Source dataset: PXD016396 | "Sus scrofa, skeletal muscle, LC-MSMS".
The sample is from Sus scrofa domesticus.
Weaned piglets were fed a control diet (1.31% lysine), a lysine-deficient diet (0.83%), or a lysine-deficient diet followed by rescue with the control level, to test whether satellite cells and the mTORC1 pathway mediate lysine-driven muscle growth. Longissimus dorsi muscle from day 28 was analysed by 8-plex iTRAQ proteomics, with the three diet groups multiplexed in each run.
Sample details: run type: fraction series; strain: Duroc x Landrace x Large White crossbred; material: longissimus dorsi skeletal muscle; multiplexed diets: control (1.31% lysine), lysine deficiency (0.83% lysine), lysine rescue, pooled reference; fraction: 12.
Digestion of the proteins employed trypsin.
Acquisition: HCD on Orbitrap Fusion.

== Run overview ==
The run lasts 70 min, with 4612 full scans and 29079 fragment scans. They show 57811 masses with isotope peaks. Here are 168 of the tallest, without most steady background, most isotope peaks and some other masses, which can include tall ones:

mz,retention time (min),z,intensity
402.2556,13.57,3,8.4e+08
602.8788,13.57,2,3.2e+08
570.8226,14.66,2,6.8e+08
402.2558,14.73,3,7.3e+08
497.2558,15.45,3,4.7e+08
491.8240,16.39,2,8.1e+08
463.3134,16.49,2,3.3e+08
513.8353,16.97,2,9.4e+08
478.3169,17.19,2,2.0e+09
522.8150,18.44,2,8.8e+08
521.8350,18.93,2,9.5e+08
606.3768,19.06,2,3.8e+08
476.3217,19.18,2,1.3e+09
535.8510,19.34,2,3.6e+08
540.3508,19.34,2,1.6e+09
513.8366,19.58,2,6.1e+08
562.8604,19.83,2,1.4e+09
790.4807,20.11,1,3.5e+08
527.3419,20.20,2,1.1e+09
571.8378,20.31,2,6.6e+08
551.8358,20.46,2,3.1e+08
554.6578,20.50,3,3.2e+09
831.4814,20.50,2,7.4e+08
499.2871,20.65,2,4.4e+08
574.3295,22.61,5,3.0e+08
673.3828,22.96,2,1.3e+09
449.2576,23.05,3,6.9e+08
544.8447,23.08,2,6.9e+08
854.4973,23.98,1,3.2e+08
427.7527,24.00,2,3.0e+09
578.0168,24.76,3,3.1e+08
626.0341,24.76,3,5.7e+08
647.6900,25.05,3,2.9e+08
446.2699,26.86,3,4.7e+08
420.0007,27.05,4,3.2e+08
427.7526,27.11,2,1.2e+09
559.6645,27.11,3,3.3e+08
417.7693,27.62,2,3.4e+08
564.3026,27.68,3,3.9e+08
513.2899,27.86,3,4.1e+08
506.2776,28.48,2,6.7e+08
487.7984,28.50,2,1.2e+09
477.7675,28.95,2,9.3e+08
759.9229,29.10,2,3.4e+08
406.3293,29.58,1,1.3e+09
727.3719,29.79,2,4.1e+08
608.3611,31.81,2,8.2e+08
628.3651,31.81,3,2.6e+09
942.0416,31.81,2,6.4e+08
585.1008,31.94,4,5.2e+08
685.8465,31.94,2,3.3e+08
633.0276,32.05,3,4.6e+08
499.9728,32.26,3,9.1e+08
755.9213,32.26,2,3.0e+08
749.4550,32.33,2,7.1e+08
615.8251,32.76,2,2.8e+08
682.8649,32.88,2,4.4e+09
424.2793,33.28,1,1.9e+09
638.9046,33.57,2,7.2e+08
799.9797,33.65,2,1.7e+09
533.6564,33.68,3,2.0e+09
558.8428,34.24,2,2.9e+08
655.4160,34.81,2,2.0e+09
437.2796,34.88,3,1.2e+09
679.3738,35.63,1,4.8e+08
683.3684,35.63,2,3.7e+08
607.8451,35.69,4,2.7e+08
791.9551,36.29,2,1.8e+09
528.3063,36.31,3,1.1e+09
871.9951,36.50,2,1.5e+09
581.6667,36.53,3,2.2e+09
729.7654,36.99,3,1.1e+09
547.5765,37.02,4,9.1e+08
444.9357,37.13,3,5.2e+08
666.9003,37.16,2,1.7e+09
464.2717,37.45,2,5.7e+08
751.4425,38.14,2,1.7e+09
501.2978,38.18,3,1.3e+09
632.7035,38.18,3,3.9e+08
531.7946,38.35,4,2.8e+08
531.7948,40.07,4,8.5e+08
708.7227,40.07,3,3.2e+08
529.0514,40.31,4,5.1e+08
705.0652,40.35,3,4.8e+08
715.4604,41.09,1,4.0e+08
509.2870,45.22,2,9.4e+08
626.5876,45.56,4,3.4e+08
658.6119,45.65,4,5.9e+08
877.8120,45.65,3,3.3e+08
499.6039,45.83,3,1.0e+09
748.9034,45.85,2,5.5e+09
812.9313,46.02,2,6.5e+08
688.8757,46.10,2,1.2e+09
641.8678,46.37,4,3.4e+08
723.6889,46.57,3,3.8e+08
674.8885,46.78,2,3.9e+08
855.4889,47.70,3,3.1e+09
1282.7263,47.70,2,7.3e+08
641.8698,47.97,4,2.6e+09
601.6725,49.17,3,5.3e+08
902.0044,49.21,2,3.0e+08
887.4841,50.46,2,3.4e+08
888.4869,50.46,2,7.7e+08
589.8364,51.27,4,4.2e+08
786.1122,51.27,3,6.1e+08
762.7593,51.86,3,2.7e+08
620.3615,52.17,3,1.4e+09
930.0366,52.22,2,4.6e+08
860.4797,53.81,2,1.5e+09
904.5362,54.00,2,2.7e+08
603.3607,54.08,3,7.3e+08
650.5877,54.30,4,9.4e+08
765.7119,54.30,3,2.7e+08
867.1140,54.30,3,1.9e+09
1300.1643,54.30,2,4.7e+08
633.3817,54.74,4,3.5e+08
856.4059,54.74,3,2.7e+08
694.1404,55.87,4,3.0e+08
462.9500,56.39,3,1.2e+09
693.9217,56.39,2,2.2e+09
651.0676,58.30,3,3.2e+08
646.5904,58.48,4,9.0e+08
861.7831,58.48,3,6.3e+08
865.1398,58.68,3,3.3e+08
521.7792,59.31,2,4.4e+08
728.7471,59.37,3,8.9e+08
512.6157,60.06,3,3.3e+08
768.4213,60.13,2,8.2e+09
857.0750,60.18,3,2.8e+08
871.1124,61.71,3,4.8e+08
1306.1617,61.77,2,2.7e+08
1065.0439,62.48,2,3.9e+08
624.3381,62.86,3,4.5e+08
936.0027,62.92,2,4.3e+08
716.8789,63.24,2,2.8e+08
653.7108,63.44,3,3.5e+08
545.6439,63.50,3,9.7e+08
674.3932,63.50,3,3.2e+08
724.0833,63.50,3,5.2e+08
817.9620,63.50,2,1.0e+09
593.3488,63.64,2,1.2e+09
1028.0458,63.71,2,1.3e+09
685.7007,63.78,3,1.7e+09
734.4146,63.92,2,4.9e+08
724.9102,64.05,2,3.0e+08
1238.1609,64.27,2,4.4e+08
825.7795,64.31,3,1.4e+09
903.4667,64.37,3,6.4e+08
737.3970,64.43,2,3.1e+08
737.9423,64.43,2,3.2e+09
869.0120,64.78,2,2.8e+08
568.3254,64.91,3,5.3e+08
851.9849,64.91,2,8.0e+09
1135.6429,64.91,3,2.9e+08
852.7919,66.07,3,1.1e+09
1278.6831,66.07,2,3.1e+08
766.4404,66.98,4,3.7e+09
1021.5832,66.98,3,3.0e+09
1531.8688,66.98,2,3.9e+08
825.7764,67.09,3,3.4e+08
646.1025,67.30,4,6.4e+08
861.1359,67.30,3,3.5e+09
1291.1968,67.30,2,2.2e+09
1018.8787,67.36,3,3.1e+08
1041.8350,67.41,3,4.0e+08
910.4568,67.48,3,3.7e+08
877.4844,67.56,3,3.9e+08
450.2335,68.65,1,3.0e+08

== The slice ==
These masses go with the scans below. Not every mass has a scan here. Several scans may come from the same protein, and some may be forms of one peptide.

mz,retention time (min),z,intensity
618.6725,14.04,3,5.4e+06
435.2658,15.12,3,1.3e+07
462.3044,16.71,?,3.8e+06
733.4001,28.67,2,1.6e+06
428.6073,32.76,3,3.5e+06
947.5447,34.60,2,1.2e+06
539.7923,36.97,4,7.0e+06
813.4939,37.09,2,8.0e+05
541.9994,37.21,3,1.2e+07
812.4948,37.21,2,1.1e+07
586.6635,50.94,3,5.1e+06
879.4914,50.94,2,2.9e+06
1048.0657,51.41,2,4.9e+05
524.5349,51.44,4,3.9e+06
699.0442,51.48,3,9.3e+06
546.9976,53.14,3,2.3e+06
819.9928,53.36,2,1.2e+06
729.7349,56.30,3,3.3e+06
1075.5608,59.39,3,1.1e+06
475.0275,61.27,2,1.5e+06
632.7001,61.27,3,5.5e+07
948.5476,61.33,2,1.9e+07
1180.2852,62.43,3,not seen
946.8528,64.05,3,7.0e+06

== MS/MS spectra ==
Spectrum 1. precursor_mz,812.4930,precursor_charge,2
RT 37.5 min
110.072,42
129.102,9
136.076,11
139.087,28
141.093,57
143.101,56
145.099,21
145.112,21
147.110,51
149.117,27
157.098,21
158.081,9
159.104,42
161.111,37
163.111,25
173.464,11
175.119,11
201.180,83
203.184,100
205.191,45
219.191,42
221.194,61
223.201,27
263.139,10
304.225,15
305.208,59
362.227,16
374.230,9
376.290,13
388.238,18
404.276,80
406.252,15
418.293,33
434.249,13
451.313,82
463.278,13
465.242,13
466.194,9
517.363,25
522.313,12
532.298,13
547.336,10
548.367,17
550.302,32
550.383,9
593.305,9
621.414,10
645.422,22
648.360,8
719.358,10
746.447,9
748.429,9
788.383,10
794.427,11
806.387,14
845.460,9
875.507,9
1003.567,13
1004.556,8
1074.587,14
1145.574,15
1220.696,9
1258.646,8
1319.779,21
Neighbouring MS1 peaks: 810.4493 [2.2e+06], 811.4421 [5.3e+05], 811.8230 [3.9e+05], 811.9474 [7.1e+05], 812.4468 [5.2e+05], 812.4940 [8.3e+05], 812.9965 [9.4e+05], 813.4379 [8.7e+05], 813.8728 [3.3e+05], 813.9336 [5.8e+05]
Marked peaks: 451.31 -> y_1 +K[+304.2054], 550.38 -> y_2 +V, 621.41 -> y_3 +A, 1220.70 -> y_8, 404.28 -> b_1 +[+304.2054]-V, 517.36 -> b_2 +L, 645.42 -> b_3 +Q, 875.51 -> b_5 +TE, 1003.57 -> b_6 +Q, 1074.59 -> b_7 +A, 376.29 -> a_1, 305.21 -> intact tag
Proposed sequence: [+304.2054]-VLQTEQAVK[+304.2054] (prob. 99%)

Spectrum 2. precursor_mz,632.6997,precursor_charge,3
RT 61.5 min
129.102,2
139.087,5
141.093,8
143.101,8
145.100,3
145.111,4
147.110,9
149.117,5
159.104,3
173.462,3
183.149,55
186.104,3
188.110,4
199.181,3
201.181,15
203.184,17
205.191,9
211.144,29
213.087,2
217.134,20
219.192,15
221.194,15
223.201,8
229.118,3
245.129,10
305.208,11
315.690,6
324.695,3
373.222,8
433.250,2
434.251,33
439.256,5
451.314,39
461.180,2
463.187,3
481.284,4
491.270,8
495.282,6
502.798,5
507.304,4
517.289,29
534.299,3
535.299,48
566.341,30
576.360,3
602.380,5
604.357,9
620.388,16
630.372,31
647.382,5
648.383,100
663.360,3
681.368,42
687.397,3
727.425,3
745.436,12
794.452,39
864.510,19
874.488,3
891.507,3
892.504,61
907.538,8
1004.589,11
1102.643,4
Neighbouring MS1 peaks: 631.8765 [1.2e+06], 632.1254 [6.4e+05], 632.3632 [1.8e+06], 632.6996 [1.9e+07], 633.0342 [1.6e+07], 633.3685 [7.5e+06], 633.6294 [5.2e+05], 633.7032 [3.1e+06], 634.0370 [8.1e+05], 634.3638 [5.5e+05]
Marked peaks: 451.31 -> y_1 +K[+304.2054], 566.34 -> y_2 +D, 681.37 -> y_3 +D, 794.45 -> y_4 +I, 907.54 -> y_5 +I, 1004.59 -> y_6 +P, 502.80 -> y_6++, 434.25 -> b_1 +[+304.2054]-E, 535.30 -> b_2 +T, 648.38 -> b_3 +L, 745.44 -> b_4 +P, 892.50 -> b_5 +F, 1102.64 -> b_7 +PI, 663.36 -> y_3-H2O, 517.29 -> b_2-H2O, 630.37 -> b_3-H2O, 727.43 -> b_4-H2O, 874.49 -> b_5-H2O, 507.30 -> a_2, 620.39 -> a_3, 864.51 -> a_5, 183.15 -> int LP-CO, 211.14 -> int LP, 217.13 -> int PF-CO, 229.12 -> int ID, 245.13 -> int PF, 439.26 -> int PIID
Proposed sequence: [+304.2054]-ETLPFPIIDDK[+304.2054] (prob. 99%)

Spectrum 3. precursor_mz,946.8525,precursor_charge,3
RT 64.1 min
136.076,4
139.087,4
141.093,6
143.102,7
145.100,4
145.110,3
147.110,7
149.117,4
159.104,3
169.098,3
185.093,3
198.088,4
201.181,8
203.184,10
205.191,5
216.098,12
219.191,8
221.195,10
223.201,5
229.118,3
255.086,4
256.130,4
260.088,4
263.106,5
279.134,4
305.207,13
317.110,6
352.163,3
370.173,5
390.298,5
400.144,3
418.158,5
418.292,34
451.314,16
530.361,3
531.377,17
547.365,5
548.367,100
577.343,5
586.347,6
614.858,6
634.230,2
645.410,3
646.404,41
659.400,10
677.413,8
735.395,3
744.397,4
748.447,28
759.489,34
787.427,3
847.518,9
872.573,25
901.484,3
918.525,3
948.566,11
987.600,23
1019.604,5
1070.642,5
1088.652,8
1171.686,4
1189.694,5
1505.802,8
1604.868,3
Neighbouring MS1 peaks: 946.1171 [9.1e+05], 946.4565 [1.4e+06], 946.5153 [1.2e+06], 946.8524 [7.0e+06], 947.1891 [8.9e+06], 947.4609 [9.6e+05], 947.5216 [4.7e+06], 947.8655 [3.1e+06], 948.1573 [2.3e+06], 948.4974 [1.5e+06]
Marked peaks: 451.31 -> y_1 +K[+304.2054], 548.37 -> y_2 +P, 677.41 -> y_3 +E, 748.45 -> y_4 +A, 847.52 -> y_5 +V, 948.57 -> y_6 +T, 1019.60 -> y_7 +A, 418.29 -> b_1 +[+304.2054]-I, 531.38 -> b_2 +I, 646.40 -> b_3 +D, 759.49 -> b_4 +I, 872.57 -> b_5 +I, 987.60 -> b_6 +D, 1088.65 -> b_7 +T, 1189.69 -> b_8 +T, 1505.80 -> b_12, 1604.87 -> b_13 +V, 530.36 -> y_2-H2O, 659.40 -> y_3-H2O, 744.40 -> y_12-H2O++, 1070.64 -> b_7-H2O, 1171.69 -> b_8-H2O, 390.30 -> a_1, 198.09 -> int NT-H2O, 216.10 -> int NT, 229.12 -> int ID, 260.09 -> int SGD, 317.11 -> int GSGD
Proposed sequence: [+304.2054]-IIDIIDTTGSGDVNTATVAEPK[+304.2054] (prob. 99%)

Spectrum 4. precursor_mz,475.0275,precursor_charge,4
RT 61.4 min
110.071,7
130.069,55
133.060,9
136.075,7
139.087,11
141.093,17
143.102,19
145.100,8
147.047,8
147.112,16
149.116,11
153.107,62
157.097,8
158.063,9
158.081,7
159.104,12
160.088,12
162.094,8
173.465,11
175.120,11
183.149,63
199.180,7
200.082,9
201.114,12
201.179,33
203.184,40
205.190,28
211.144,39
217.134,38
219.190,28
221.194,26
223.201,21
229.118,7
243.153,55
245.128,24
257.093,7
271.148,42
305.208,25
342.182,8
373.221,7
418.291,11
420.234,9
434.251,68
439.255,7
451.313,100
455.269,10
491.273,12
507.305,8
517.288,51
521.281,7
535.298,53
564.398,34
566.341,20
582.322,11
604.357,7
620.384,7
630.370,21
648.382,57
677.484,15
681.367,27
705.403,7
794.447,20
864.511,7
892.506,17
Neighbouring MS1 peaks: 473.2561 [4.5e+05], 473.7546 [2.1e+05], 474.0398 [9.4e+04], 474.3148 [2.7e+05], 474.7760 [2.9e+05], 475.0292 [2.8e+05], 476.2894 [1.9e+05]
Marked peaks: 451.31 -> y_1 +K[+304.2054], 566.34 -> y_2 +D, 681.37 -> y_3 +D, 794.45 -> y_4 +I, 434.25 -> b_1 +[+304.2054]-E, 535.30 -> b_2 +T, 648.38 -> b_3 +L, 892.51 -> b_5 +PF, 517.29 -> b_2-H2O, 630.37 -> b_3-H2O, 507.31 -> a_2, 620.38 -> a_3, 864.51 -> a_5, 439.26 -> int PIID, 305.21 -> intact tag
Proposed sequence: [+304.2054]-ETLPFPIIDDK[+304.2054] as its M+1 isotope (prob. 99%)

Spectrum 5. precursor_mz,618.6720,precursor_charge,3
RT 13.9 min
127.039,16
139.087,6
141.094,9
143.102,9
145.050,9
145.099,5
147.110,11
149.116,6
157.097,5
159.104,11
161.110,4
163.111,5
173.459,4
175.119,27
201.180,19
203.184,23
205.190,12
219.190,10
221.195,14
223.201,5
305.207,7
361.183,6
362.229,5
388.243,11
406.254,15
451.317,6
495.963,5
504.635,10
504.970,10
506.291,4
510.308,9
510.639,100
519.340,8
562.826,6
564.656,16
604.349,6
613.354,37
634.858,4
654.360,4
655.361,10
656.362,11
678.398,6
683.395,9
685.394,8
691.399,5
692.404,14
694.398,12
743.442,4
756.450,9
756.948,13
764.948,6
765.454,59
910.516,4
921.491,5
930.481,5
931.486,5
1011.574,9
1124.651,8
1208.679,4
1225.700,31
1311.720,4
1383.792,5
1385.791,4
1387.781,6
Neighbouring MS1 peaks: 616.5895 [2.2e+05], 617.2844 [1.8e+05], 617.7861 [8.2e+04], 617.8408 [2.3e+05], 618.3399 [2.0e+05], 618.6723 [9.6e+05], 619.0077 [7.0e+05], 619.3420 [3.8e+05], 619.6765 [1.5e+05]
Marked peaks: nothing assigned
Proposed sequence: not identified

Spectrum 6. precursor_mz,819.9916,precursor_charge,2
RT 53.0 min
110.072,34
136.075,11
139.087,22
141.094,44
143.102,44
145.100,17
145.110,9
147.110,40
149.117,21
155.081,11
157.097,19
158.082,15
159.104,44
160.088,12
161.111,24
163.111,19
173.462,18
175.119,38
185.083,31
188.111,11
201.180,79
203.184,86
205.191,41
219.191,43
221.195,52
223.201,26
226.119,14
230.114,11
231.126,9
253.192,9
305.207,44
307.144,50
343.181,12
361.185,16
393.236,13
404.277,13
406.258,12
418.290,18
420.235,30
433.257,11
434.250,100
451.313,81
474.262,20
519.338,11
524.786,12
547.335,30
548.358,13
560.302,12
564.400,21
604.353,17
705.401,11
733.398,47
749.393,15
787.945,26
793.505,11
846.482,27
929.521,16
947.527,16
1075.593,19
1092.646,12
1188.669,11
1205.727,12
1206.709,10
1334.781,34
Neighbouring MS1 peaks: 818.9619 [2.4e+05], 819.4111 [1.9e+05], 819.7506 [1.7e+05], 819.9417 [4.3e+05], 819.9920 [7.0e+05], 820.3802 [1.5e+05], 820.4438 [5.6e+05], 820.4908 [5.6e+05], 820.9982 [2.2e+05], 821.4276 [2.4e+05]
Marked peaks: 451.31 -> y_1 +K[+304.2054], 564.40 -> y_2 +L, 793.51 -> y_4 +TQ, 1092.65 -> y_7 +GEL, 1205.73 -> y_8 +I, 434.25 -> b_1 +[+304.2054]-E, 547.34 -> b_2 +I, 604.35 -> b_3 +G, 733.40 -> b_4 +E, 846.48 -> b_5 +L, 947.53 -> b_6 +T, 1075.59 -> b_7 +Q, 1188.67 -> b_8 +L, 929.52 -> b_6-H2O, 406.26 -> a_1, 519.34 -> a_2, 705.40 -> a_4
Proposed sequence: [+304.2054]-EIGELTQLK[+304.2054] (prob. 99%)

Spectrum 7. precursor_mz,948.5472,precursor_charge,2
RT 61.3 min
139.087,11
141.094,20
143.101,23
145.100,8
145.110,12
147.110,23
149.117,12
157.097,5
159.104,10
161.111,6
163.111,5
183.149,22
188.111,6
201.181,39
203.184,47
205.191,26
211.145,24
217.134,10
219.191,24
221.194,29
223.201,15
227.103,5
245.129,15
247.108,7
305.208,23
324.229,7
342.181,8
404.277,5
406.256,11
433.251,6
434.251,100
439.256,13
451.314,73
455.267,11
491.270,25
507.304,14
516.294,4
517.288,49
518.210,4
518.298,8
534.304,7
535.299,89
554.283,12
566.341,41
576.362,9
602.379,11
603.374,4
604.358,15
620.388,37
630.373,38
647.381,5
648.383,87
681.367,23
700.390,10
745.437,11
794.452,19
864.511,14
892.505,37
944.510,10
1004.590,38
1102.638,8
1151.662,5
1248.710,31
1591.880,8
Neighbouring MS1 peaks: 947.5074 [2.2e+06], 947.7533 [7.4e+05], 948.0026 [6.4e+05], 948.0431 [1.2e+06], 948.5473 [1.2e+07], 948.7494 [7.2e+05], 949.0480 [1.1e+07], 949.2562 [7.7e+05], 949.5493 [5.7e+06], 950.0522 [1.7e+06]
The same neutral mass as scan 2, in a different charge state and at about the same time. Shared peaks include scan 2's b_4, b_5, b_7, y_1, y_2, y_3, y_4 and y_6.
Marked peaks: 451.31 -> y_1 +K[+304.2054], 566.34 -> y_2 +D, 681.37 -> y_3 +D, 794.45 -> y_4 +I, 1004.59 -> y_6 +PI, 1151.66 -> y_7 +F, 1248.71 -> y_8 +P, 434.25 -> b_1 +[+304.2054]-E, 535.30 -> b_2 +T, 648.38 -> b_3 +L, 745.44 -> b_4 +P, 892.51 -> b_5 +F, 1102.64 -> b_7 +PI, 517.29 -> b_2-H2O, 630.37 -> b_3-H2O, 406.26 -> a_1, 507.30 -> a_2, 620.39 -> a_3, 864.51 -> a_5, 183.15 -> int LP-CO, 211.15 -> int LP, 217.13 -> int PF-CO, 245.13 -> int PF, 324.23 -> int PII, 342.18 -> int PFP, 439.26 -> int PIID
Proposed sequence: [+304.2054]-ETLPFPIIDDK[+304.2054] (prob. 99%)

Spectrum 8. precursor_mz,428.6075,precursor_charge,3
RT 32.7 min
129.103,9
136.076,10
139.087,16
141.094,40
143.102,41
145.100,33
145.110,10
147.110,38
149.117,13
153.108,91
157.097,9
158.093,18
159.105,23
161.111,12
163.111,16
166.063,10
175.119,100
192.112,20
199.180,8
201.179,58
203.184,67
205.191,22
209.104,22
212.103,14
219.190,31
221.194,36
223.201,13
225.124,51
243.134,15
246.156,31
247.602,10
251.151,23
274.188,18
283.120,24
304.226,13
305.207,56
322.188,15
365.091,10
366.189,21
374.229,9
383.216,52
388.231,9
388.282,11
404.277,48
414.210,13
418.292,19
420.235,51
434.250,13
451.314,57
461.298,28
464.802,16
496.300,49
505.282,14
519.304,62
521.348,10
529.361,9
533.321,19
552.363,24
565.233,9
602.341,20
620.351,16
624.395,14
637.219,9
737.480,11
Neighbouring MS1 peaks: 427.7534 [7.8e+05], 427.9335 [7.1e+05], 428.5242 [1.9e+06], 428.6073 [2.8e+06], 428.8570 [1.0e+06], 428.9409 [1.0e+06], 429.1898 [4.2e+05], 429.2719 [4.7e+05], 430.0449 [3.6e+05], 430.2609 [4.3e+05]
Marked peaks: 175.12 -> y_1 +R, 246.16 -> y_2 +A, 383.22 -> y_3 +H, 192.11 -> y_3++, 496.30 -> y_4 +I, 464.80 -> y_5++ +K[+304.2054], 521.35 -> y_6++ +L, 243.13 -> b_2 +[+42.0106]-SI, 158.09 -> y_1-NH3, 366.19 -> y_3-NH3, 225.12 -> b_2-H2O, 322.19 -> int IHA
Proposed sequence: [+42.0106]-SILK[+304.2054]IHAR (prob. 99%)

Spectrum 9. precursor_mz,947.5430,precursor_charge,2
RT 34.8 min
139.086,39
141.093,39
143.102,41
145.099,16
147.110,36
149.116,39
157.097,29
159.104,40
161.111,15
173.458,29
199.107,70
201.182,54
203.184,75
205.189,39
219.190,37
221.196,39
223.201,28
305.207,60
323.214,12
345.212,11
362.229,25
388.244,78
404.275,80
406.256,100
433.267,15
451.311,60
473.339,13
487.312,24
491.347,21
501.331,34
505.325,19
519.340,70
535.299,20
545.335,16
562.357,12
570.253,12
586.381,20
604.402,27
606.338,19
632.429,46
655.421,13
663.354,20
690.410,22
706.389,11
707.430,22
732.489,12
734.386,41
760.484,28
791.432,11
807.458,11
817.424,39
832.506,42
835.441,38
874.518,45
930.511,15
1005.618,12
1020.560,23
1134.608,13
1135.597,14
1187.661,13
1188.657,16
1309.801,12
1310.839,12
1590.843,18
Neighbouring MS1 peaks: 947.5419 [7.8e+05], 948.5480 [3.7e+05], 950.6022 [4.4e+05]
Marked peaks: 451.31 -> y_1 +K[+304.2054], 707.43 -> y_3 +QQ, 1020.56 -> y_6 +PTD, 1134.61 -> y_7 +N, 406.26 -> b_1 +[+304.2054]-T, 519.34 -> b_2 +I, 632.43 -> b_3 +I, 760.48 -> b_4 +Q, 874.52 -> b_5 +N, 1187.66 -> b_8 +PTD, 562.36 -> y_2-NH3, 690.41 -> y_3-NH3, 501.33 -> b_2-H2O, 491.35 -> a_2, 732.49 -> a_4, 1188.66 -> b_8 M+1
Proposed sequence: [+304.2054]-TIIQNPTDQQK[+304.2054] (prob. 99%)

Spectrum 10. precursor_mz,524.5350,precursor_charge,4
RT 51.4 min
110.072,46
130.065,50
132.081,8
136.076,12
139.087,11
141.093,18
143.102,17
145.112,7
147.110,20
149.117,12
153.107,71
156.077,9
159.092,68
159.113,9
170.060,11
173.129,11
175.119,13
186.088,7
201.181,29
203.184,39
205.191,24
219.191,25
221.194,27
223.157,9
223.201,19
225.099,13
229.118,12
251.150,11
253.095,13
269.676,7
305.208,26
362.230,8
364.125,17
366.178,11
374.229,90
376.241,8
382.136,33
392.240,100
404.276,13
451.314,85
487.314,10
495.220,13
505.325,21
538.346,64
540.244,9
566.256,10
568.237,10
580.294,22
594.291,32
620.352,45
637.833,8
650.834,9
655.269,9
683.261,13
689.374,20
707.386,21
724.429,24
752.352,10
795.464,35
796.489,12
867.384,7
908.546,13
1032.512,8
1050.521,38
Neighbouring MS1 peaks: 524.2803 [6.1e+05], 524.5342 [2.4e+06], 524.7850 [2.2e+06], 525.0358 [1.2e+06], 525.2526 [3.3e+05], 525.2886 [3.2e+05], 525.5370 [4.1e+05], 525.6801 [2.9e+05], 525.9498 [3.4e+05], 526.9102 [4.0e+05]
Marked peaks: 451.31 -> y_1 +K[+304.2054], 538.35 -> y_2 +S, 269.68 -> y_2++, 724.43 -> y_3 +W, 795.46 -> y_4 +A, 908.55 -> y_5 +L, 392.24 -> b_1 +[+304.2054]-S, 505.33 -> b_2 +I, 620.35 -> b_3 +D, 707.39 -> b_4 +S, 1050.52 -> b_7 +VED, 594.29 -> b_8++ +H, 650.83 -> b_9++ +L, 487.31 -> b_2-H2O, 689.37 -> b_4-H2O, 1032.51 -> b_7-H2O, 229.12 -> int ID, 251.15 -> int HL, 364.13 -> int EDH-H2O, 366.18 -> int DHL, 382.14 -> int EDH, 495.22 -> int EDHL, 110.07 -> immonium H, 159.09 -> immonium W, 305.21 -> intact tag
Proposed sequence: [+304.2054]-SIDSVEDHLAWSK[+304.2054] (prob. 99%)

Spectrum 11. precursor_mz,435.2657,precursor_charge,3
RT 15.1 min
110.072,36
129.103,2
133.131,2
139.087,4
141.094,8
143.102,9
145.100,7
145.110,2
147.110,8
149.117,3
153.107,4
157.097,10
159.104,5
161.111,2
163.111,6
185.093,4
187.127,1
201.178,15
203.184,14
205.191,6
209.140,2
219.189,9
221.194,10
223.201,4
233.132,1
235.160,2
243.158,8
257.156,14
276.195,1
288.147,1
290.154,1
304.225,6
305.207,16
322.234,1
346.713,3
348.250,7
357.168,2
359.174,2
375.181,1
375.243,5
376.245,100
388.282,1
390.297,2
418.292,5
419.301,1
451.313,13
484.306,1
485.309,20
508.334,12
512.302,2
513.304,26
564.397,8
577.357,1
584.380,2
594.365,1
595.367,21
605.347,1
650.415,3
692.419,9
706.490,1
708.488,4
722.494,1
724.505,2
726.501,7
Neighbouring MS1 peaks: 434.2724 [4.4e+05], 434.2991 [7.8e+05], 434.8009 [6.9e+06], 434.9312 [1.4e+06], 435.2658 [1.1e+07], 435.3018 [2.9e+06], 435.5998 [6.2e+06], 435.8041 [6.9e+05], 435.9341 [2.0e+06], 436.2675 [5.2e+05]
Marked peaks: 451.31 -> y_1 +K[+304.2054], 508.33 -> y_2 +G, 595.37 -> y_3 +S, 692.42 -> y_4 +P, 346.71 -> y_4++, 376.25 -> b_1 +[+304.2054]-A, 513.30 -> b_2 +H, 257.16 -> b_2++, 577.36 -> y_3-H2O, 594.37 -> b_3-H2O, 348.25 -> a_1, 485.31 -> a_2, 584.38 -> a_3, 110.07 -> immonium H
Proposed sequence: [+304.2054]-AHVPSGK[+304.2054] (prob. 99%)

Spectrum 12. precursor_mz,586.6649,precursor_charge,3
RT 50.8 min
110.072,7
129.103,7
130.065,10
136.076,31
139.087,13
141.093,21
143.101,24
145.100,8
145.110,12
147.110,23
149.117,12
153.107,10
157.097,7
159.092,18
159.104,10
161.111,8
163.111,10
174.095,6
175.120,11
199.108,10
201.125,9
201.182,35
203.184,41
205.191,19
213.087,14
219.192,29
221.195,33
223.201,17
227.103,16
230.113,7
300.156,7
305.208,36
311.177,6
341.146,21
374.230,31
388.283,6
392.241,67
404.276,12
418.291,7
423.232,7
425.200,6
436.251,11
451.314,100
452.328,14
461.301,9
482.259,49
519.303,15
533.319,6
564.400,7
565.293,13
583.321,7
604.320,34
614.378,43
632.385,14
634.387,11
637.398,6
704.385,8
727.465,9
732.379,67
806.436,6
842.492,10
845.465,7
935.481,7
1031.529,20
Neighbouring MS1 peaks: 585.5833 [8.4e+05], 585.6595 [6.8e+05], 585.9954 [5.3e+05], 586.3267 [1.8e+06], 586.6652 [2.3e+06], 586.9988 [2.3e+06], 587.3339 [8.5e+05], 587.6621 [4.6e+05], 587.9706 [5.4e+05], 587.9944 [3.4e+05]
Marked peaks: 451.31 -> y_1 +K[+304.2054], 614.38 -> y_2 +Y, 727.47 -> y_3 +L, 842.49 -> y_4 +D, 392.24 -> b_1 +[+304.2054]-S, 604.32 -> b_3 +PD, 732.38 -> b_4 +Q, 845.47 -> b_5 +L, 1031.53 -> b_7 +AD, 461.30 -> a_2, 704.39 -> a_4, 300.16 -> int LAD, 341.15 -> int PDQ, 136.08 -> immonium Y, 305.21 -> intact tag
Proposed sequence: [+304.2054]-SPDQLADLYK[+304.2054] (prob. 99%)

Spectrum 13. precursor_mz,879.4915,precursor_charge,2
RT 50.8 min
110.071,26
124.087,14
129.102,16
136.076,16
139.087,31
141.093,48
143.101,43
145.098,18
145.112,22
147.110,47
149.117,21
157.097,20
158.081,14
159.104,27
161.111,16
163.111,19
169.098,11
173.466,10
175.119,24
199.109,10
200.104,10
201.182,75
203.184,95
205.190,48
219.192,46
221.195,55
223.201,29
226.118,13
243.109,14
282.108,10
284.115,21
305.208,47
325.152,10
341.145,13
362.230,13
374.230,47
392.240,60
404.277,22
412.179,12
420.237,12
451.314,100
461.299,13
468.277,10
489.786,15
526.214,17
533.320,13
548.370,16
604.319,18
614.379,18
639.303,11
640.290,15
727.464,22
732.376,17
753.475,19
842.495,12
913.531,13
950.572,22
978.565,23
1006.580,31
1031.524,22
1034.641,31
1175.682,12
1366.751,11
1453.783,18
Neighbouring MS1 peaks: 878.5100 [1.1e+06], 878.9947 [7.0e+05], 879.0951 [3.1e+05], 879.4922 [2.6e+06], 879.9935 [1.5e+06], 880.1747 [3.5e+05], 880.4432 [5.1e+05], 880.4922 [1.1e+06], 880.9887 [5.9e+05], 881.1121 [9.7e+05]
The same neutral mass as scan 12, in a different charge state and at about the same time. Shared peaks include that scan's b_1, b_3, b_4, b_7, y_1, y_2, y_3 and y_4.
Marked peaks: 451.31 -> y_1 +K[+304.2054], 614.38 -> y_2 +Y, 727.46 -> y_3 +L, 842.50 -> y_4 +D, 913.53 -> y_5 +A, 1366.75 -> y_9, 392.24 -> b_1 +[+304.2054]-S, 604.32 -> b_3 +PD, 732.38 -> b_4 +Q, 1031.52 -> b_7 +LAD, 461.30 -> a_2, 341.15 -> int PDQ, 640.29 -> int PDQLAD, 136.08 -> immonium Y
Proposed sequence: [+304.2054]-SPDQLADLYK[+304.2054] (prob. 99%)

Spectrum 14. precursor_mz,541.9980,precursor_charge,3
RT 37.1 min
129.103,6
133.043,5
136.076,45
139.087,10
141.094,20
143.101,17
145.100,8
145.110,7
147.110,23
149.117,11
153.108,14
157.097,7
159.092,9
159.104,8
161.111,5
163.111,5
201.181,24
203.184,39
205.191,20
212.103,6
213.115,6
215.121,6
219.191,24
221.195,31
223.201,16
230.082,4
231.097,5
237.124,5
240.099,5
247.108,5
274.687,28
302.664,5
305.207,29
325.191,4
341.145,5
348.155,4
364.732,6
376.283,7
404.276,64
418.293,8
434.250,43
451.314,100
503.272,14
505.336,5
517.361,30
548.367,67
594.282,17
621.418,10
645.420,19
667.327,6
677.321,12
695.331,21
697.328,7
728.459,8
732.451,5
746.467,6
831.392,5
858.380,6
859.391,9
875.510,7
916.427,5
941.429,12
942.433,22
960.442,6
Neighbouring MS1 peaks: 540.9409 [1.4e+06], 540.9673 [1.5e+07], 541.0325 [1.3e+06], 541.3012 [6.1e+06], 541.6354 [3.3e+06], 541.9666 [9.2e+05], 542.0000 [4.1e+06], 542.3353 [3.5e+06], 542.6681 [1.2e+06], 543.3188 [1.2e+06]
Same neutral mass as scan 1, at another charge and at about the same time. Recurring here: that scan's b_1, b_2, b_3, b_5, y_1 and y_3.
Marked peaks: 451.31 -> y_1 +K[+304.2054], 621.42 -> y_3 +AV, 404.28 -> b_1 +[+304.2054]-V, 517.36 -> b_2 +L, 645.42 -> b_3 +Q, 746.47 -> b_4 +T, 875.51 -> b_5 +E, 732.45 -> y_4-NH3, 728.46 -> b_4-H2O, 376.28 -> a_1, 305.21 -> intact tag
Proposed sequence: [+304.2054]-VLQTEQAVK[+304.2054] (prob. 99%)

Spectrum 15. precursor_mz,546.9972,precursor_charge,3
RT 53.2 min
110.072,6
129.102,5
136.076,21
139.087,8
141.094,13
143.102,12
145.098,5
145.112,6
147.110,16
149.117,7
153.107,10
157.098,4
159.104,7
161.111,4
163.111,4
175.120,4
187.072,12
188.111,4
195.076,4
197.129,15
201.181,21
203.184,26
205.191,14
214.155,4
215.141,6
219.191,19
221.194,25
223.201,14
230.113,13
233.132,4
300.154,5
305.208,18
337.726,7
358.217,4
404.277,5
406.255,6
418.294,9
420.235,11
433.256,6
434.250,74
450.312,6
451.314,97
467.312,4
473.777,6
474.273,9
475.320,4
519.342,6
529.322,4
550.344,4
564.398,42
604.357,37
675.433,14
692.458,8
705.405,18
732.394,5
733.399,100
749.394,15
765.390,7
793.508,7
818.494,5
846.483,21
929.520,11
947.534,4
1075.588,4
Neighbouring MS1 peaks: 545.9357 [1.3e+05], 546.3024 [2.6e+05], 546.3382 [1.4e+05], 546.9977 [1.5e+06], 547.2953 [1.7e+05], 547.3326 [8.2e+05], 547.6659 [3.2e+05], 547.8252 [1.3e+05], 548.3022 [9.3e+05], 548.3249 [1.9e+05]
The same neutral mass as scan 6, in a different charge state and at about the same time. Recurring here: scan 6's b_3, b_4, b_5, b_6, b_7, y_1, y_2 and y_4.
Marked peaks: 451.31 -> y_1 +K[+304.2054], 564.40 -> y_2 +L, 692.46 -> y_3 +Q, 793.51 -> y_4 +T, 434.25 -> b_1 +[+304.2054]-E, 604.36 -> b_3 +IG, 733.40 -> b_4 +E, 846.48 -> b_5 +L, 947.53 -> b_6 +T, 1075.59 -> b_7 +Q, 675.43 -> y_3-NH3, 529.32 -> b_2-H2O, 929.52 -> b_6-H2O, 406.26 -> a_1, 519.34 -> a_2, 705.41 -> a_4, 187.07 -> int GE, 230.11 -> int TQ, 300.15 -> int IGE
Proposed sequence: [+304.2054]-EIGELTQLK[+304.2054] (prob. 99%)

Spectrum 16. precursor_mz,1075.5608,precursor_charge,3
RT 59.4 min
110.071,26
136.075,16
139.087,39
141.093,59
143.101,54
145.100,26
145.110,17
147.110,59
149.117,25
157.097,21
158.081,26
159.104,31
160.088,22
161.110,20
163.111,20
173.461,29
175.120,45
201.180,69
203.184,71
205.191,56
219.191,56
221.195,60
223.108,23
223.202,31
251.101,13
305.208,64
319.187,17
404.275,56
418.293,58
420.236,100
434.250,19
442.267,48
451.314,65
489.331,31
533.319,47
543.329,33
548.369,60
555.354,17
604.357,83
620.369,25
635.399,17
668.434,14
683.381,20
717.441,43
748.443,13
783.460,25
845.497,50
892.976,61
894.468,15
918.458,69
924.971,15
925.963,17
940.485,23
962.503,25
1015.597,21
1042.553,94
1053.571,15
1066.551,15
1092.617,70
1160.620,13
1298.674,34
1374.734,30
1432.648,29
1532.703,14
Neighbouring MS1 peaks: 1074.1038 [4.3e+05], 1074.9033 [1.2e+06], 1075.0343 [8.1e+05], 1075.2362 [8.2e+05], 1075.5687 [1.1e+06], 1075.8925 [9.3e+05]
Marked peaks: 175.12 -> y_1 +R, 543.33 -> y_5, 924.97 -> y_14++, 420.24 -> b_1 +[+304.2054]-D, 533.32 -> b_2 +L, 604.36 -> b_3 +A, 717.44 -> b_4 +I, 845.50 -> b_5 +Q, 1015.60 -> b_7 +LG, 1374.73 -> b_10 +MLD, 683.38 -> y_7-CH4SO, 940.49 -> y_9-CH4SO, 892.98 -> y_14-CH4SO++, 1053.57 -> prec-CH4SO+++
Proposed sequence: [+304.2054]-DLAIQLGMLDPAEK[+304.2054]DEQGM[+15.9949]PVTAR as its M+2 isotope (prob. 65%); alternatively [+304.2054]-DLAIQLGMLDP[+15.9949]AEK[+304.2054]DEQGMPVTAR as its M+2 isotope (prob. 15%)

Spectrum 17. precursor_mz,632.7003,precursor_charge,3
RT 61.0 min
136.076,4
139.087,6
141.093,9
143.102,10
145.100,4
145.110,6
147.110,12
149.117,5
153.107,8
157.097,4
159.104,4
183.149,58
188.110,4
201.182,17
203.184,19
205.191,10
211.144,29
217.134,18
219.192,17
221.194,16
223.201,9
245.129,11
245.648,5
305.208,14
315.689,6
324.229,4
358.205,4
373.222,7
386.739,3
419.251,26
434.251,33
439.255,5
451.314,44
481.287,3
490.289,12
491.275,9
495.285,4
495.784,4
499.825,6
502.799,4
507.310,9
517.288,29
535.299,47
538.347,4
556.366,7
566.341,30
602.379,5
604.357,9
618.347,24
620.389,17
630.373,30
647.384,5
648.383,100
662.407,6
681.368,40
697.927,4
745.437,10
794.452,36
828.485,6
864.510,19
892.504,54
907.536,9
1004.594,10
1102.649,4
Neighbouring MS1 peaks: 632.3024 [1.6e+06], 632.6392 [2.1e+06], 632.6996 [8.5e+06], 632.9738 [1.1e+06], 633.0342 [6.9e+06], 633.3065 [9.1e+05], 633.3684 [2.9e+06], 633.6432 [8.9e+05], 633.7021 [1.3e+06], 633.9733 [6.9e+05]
The same neutral mass as scan 7, at another charge and at about the same time. Recurring here: that scan's b_4, b_5, b_7, y_1, y_2, y_3, y_4 and y_6.
Marked peaks: 451.31 -> y_1 +K[+304.2054], 566.34 -> y_2 +D, 681.37 -> y_3 +D, 794.45 -> y_4 +I, 907.54 -> y_5 +I, 1004.59 -> y_6 +P, 502.80 -> y_6++, 434.25 -> b_1 +[+304.2054]-E, 535.30 -> b_2 +T, 648.38 -> b_3 +L, 745.44 -> b_4 +P, 892.50 -> b_5 +F, 1102.65 -> b_7 +PI, 517.29 -> b_2-H2O, 630.37 -> b_3-H2O, 507.31 -> a_2, 620.39 -> a_3, 864.51 -> a_5, 183.15 -> int LP-CO, 211.14 -> int LP, 217.13 -> int PF-CO, 245.13 -> int PF, 324.23 -> int PII, 439.26 -> int PIID
Proposed sequence: [+304.2054]-ETLPFPIIDDK[+304.2054] (prob. 99%)

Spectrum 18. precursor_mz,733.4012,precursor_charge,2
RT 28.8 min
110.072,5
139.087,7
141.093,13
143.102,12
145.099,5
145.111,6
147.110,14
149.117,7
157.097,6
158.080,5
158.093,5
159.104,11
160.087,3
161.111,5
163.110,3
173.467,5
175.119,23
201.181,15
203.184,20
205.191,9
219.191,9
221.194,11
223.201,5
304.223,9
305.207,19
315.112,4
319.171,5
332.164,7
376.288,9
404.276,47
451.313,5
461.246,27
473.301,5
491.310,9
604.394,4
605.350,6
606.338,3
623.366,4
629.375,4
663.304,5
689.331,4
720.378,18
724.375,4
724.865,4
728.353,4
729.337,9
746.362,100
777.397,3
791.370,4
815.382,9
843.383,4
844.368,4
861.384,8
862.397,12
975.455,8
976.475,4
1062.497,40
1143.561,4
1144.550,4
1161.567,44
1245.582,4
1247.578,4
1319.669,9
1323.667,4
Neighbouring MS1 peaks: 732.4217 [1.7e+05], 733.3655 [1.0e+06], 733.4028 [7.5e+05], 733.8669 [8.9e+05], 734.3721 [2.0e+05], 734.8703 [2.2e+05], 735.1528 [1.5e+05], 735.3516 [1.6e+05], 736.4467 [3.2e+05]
Marked peaks: 175.12 -> y_1 +R, 461.25 -> y_4 +SQA, 663.30 -> y_6 +SD, 791.37 -> y_7 +Q, 862.40 -> y_8 +A, 1062.50 -> y_10 +SL, 404.28 -> b_1 +[+304.2054]-V, 491.31 -> b_2 +S, 604.39 -> b_3 +L, 158.09 -> y_1-NH3, 473.30 -> b_2-H2O, 376.29 -> a_1
Proposed sequence: [+304.2054]-VSLAQSDSQAR (prob. 99%)

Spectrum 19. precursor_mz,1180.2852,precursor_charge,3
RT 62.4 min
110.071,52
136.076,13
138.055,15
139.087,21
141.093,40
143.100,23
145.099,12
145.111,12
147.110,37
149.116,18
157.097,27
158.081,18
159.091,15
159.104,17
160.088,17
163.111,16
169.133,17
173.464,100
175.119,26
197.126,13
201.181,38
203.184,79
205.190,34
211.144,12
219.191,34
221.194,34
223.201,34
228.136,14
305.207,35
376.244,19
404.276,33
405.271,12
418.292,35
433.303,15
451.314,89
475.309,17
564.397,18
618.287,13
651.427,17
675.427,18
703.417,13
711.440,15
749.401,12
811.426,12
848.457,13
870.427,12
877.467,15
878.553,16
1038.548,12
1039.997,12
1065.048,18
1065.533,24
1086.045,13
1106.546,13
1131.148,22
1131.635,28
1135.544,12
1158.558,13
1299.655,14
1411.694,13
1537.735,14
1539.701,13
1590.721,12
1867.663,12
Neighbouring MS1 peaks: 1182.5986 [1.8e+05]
Marked peaks: nothing assigned
Proposed sequence: no peptide assigned

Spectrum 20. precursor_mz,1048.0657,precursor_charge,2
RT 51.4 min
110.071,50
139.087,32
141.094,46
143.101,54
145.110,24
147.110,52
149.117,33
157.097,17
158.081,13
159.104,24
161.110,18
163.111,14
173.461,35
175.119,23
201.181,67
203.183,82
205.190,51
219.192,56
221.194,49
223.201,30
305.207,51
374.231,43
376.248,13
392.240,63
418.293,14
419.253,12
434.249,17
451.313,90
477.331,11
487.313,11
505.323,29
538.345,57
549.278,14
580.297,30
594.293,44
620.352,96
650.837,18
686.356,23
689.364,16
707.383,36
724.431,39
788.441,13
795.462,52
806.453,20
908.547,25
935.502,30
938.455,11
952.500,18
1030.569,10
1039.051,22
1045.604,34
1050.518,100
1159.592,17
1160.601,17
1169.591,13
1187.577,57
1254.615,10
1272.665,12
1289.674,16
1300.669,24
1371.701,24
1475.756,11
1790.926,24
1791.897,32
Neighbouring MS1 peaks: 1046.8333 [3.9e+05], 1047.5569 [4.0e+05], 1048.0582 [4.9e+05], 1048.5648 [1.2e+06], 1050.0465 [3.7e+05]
Same neutral mass as scan 10, at another charge and at about the same time. The peaks in common include that scan's b_7, b_8++, b_9++, y_1, y_2, y_3, y_4 and y_5.
Marked peaks: 451.31 -> y_1 +K[+304.2054], 538.35 -> y_2 +S, 724.43 -> y_3 +W, 795.46 -> y_4 +A, 908.55 -> y_5 +L, 1045.60 -> y_6 +H, 1289.67 -> y_8 +ED, 1475.76 -> y_10 +SV, 392.24 -> b_1 +[+304.2054]-S, 505.32 -> b_2 +I, 620.35 -> b_3 +D, 707.38 -> b_4 +S, 806.45 -> b_5 +V, 935.50 -> b_6 +E, 1050.52 -> b_7 +D, 1187.58 -> b_8 +H, 594.29 -> b_8++, 1300.67 -> b_9 +L, 650.84 -> b_9++, 1371.70 -> b_10 +A, 686.36 -> b_10++, 487.31 -> b_2-H2O, 689.36 -> b_4-H2O, 788.44 -> b_5-H2O, 477.33 -> a_2, 1272.67 -> a_9, 1039.05 -> prec-H2O++, 110.07 -> immonium H
Proposed sequence: [+304.2054]-SIDSVEDHLAWSK[+304.2054] (prob. 99%)

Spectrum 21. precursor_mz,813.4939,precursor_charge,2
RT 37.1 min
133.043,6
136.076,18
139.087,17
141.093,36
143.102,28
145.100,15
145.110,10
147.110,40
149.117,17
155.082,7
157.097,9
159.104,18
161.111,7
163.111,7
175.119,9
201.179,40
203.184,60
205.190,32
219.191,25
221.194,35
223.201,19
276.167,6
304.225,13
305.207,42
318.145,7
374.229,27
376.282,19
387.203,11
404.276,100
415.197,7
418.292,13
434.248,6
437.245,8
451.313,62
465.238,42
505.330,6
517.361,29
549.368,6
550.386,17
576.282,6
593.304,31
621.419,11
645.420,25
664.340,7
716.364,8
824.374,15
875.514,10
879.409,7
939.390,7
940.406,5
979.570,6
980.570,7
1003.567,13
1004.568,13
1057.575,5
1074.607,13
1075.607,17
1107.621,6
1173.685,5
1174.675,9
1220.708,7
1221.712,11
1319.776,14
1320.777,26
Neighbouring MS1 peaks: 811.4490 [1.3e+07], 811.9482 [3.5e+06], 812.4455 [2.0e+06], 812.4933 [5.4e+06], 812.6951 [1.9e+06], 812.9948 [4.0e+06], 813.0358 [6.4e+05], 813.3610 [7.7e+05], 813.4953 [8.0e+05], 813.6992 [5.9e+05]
Marked peaks: 451.31 -> y_1 +K[+304.2054], 550.39 -> y_2 +V, 621.42 -> y_3 +A, 979.57 -> y_6 +TEQ, 1107.62 -> y_7 +Q, 1220.71 -> y_8 +L, 404.28 -> b_1 +[+304.2054]-V, 517.36 -> b_2 +L, 645.42 -> b_3 +Q, 875.51 -> b_5 +TE, 1003.57 -> b_6 +Q, 1074.61 -> b_7 +A, 1173.69 -> b_8 +V, 1057.58 -> b_7-NH3, 376.28 -> a_1, 980.57 -> y_6 M+1, 1004.57 -> b_6 M+1, 1075.61 -> b_7 M+1, 1221.71 -> y_8 M+1
Proposed sequence: [+304.2054]-VLQTEQAVK[+304.2054] as its M+2 isotope (prob. 99%)

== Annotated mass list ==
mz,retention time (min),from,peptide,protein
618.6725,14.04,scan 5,unknown,-
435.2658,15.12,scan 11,[+304.2054]-AHVPSGK[+304.2054],STBD1
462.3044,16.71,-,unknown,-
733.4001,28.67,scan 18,[+304.2054]-VSLAQSDSQAR,STBD1
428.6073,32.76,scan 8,[+42.0106]-SILK[+304.2054]IHAR,phosphopyruvate hydratase (A0A4X1W8R1)
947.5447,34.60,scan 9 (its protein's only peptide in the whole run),[+304.2054]-TIIQNPTDQQK[+304.2054],PA2G4 (rests on one peptide)
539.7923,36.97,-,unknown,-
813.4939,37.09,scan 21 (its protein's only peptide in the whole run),[+304.2054]-VLQTEQAVK[+304.2054] as its M+2 isotope,AAMDC (rests on one peptide)
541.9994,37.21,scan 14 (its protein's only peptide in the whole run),[+304.2054]-VLQTEQAVK[+304.2054],AAMDC (rests on one peptide)
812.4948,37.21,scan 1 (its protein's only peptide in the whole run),[+304.2054]-VLQTEQAVK[+304.2054],AAMDC (rests on one peptide)
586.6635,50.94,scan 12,[+304.2054]-SPDQLADLYK[+304.2054],phosphopyruvate hydratase (A0A4X1W8R1)
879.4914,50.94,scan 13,[+304.2054]-SPDQLADLYK[+304.2054],phosphopyruvate hydratase (A0A4X1W8R1)
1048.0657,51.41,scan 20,[+304.2054]-SIDSVEDHLAWSK[+304.2054],PRDX6
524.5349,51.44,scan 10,[+304.2054]-SIDSVEDHLAWSK[+304.2054],PRDX6
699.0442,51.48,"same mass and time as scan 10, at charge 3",[+304.2054]-SIDSVEDHLAWSK[+304.2054],PRDX6
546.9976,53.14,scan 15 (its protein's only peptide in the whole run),[+304.2054]-EIGELTQLK[+304.2054],RSU1 (rests on one peptide)
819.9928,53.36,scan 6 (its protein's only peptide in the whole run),[+304.2054]-EIGELTQLK[+304.2054],RSU1 (rests on one peptide)
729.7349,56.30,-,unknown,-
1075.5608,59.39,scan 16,[+304.2054]-DLAIQLGMLDPAEK[+304.2054]DEQGM[+15.9949]PVTAR as its M+2 isotope (uncertain),"PRDX6, if the peptide is right"
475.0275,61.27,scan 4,[+304.2054]-ETLPFPIIDDK[+304.2054] as its M+1 isotope,PRDX6
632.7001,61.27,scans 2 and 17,[+304.2054]-ETLPFPIIDDK[+304.2054],PRDX6
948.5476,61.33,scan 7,[+304.2054]-ETLPFPIIDDK[+304.2054],PRDX6
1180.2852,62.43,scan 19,unknown,-
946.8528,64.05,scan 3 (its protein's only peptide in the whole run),[+304.2054]-IIDIIDTTGSGDVNTATVAEPK[+304.2054],Tripeptidyl-peptidase 2 (A0A480Z4Y2) (rests on one peptide)

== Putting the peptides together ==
- Scans 2, 4, 7, 10, 17 and 20: 2 peptides of Peroxiredoxin-6 (PRDX6, Q9TSX9). These scans cover residues 72-84 and 96-106 of its 224 residues. Scan 16 may belong here too.
- Scans 8, 12 and 13: 2 peptides of phosphopyruvate hydratase (A0A4X1W8R1). These scans cover residues 157-164 and 427-436 of its 589 residues.
- Scans 11 and 18: 2 peptides of Starch-binding domain-containing protein 1 (STBD1, A0A8D1BG41). These scans cover residues 264-270 and 337-347 of its 508 residues.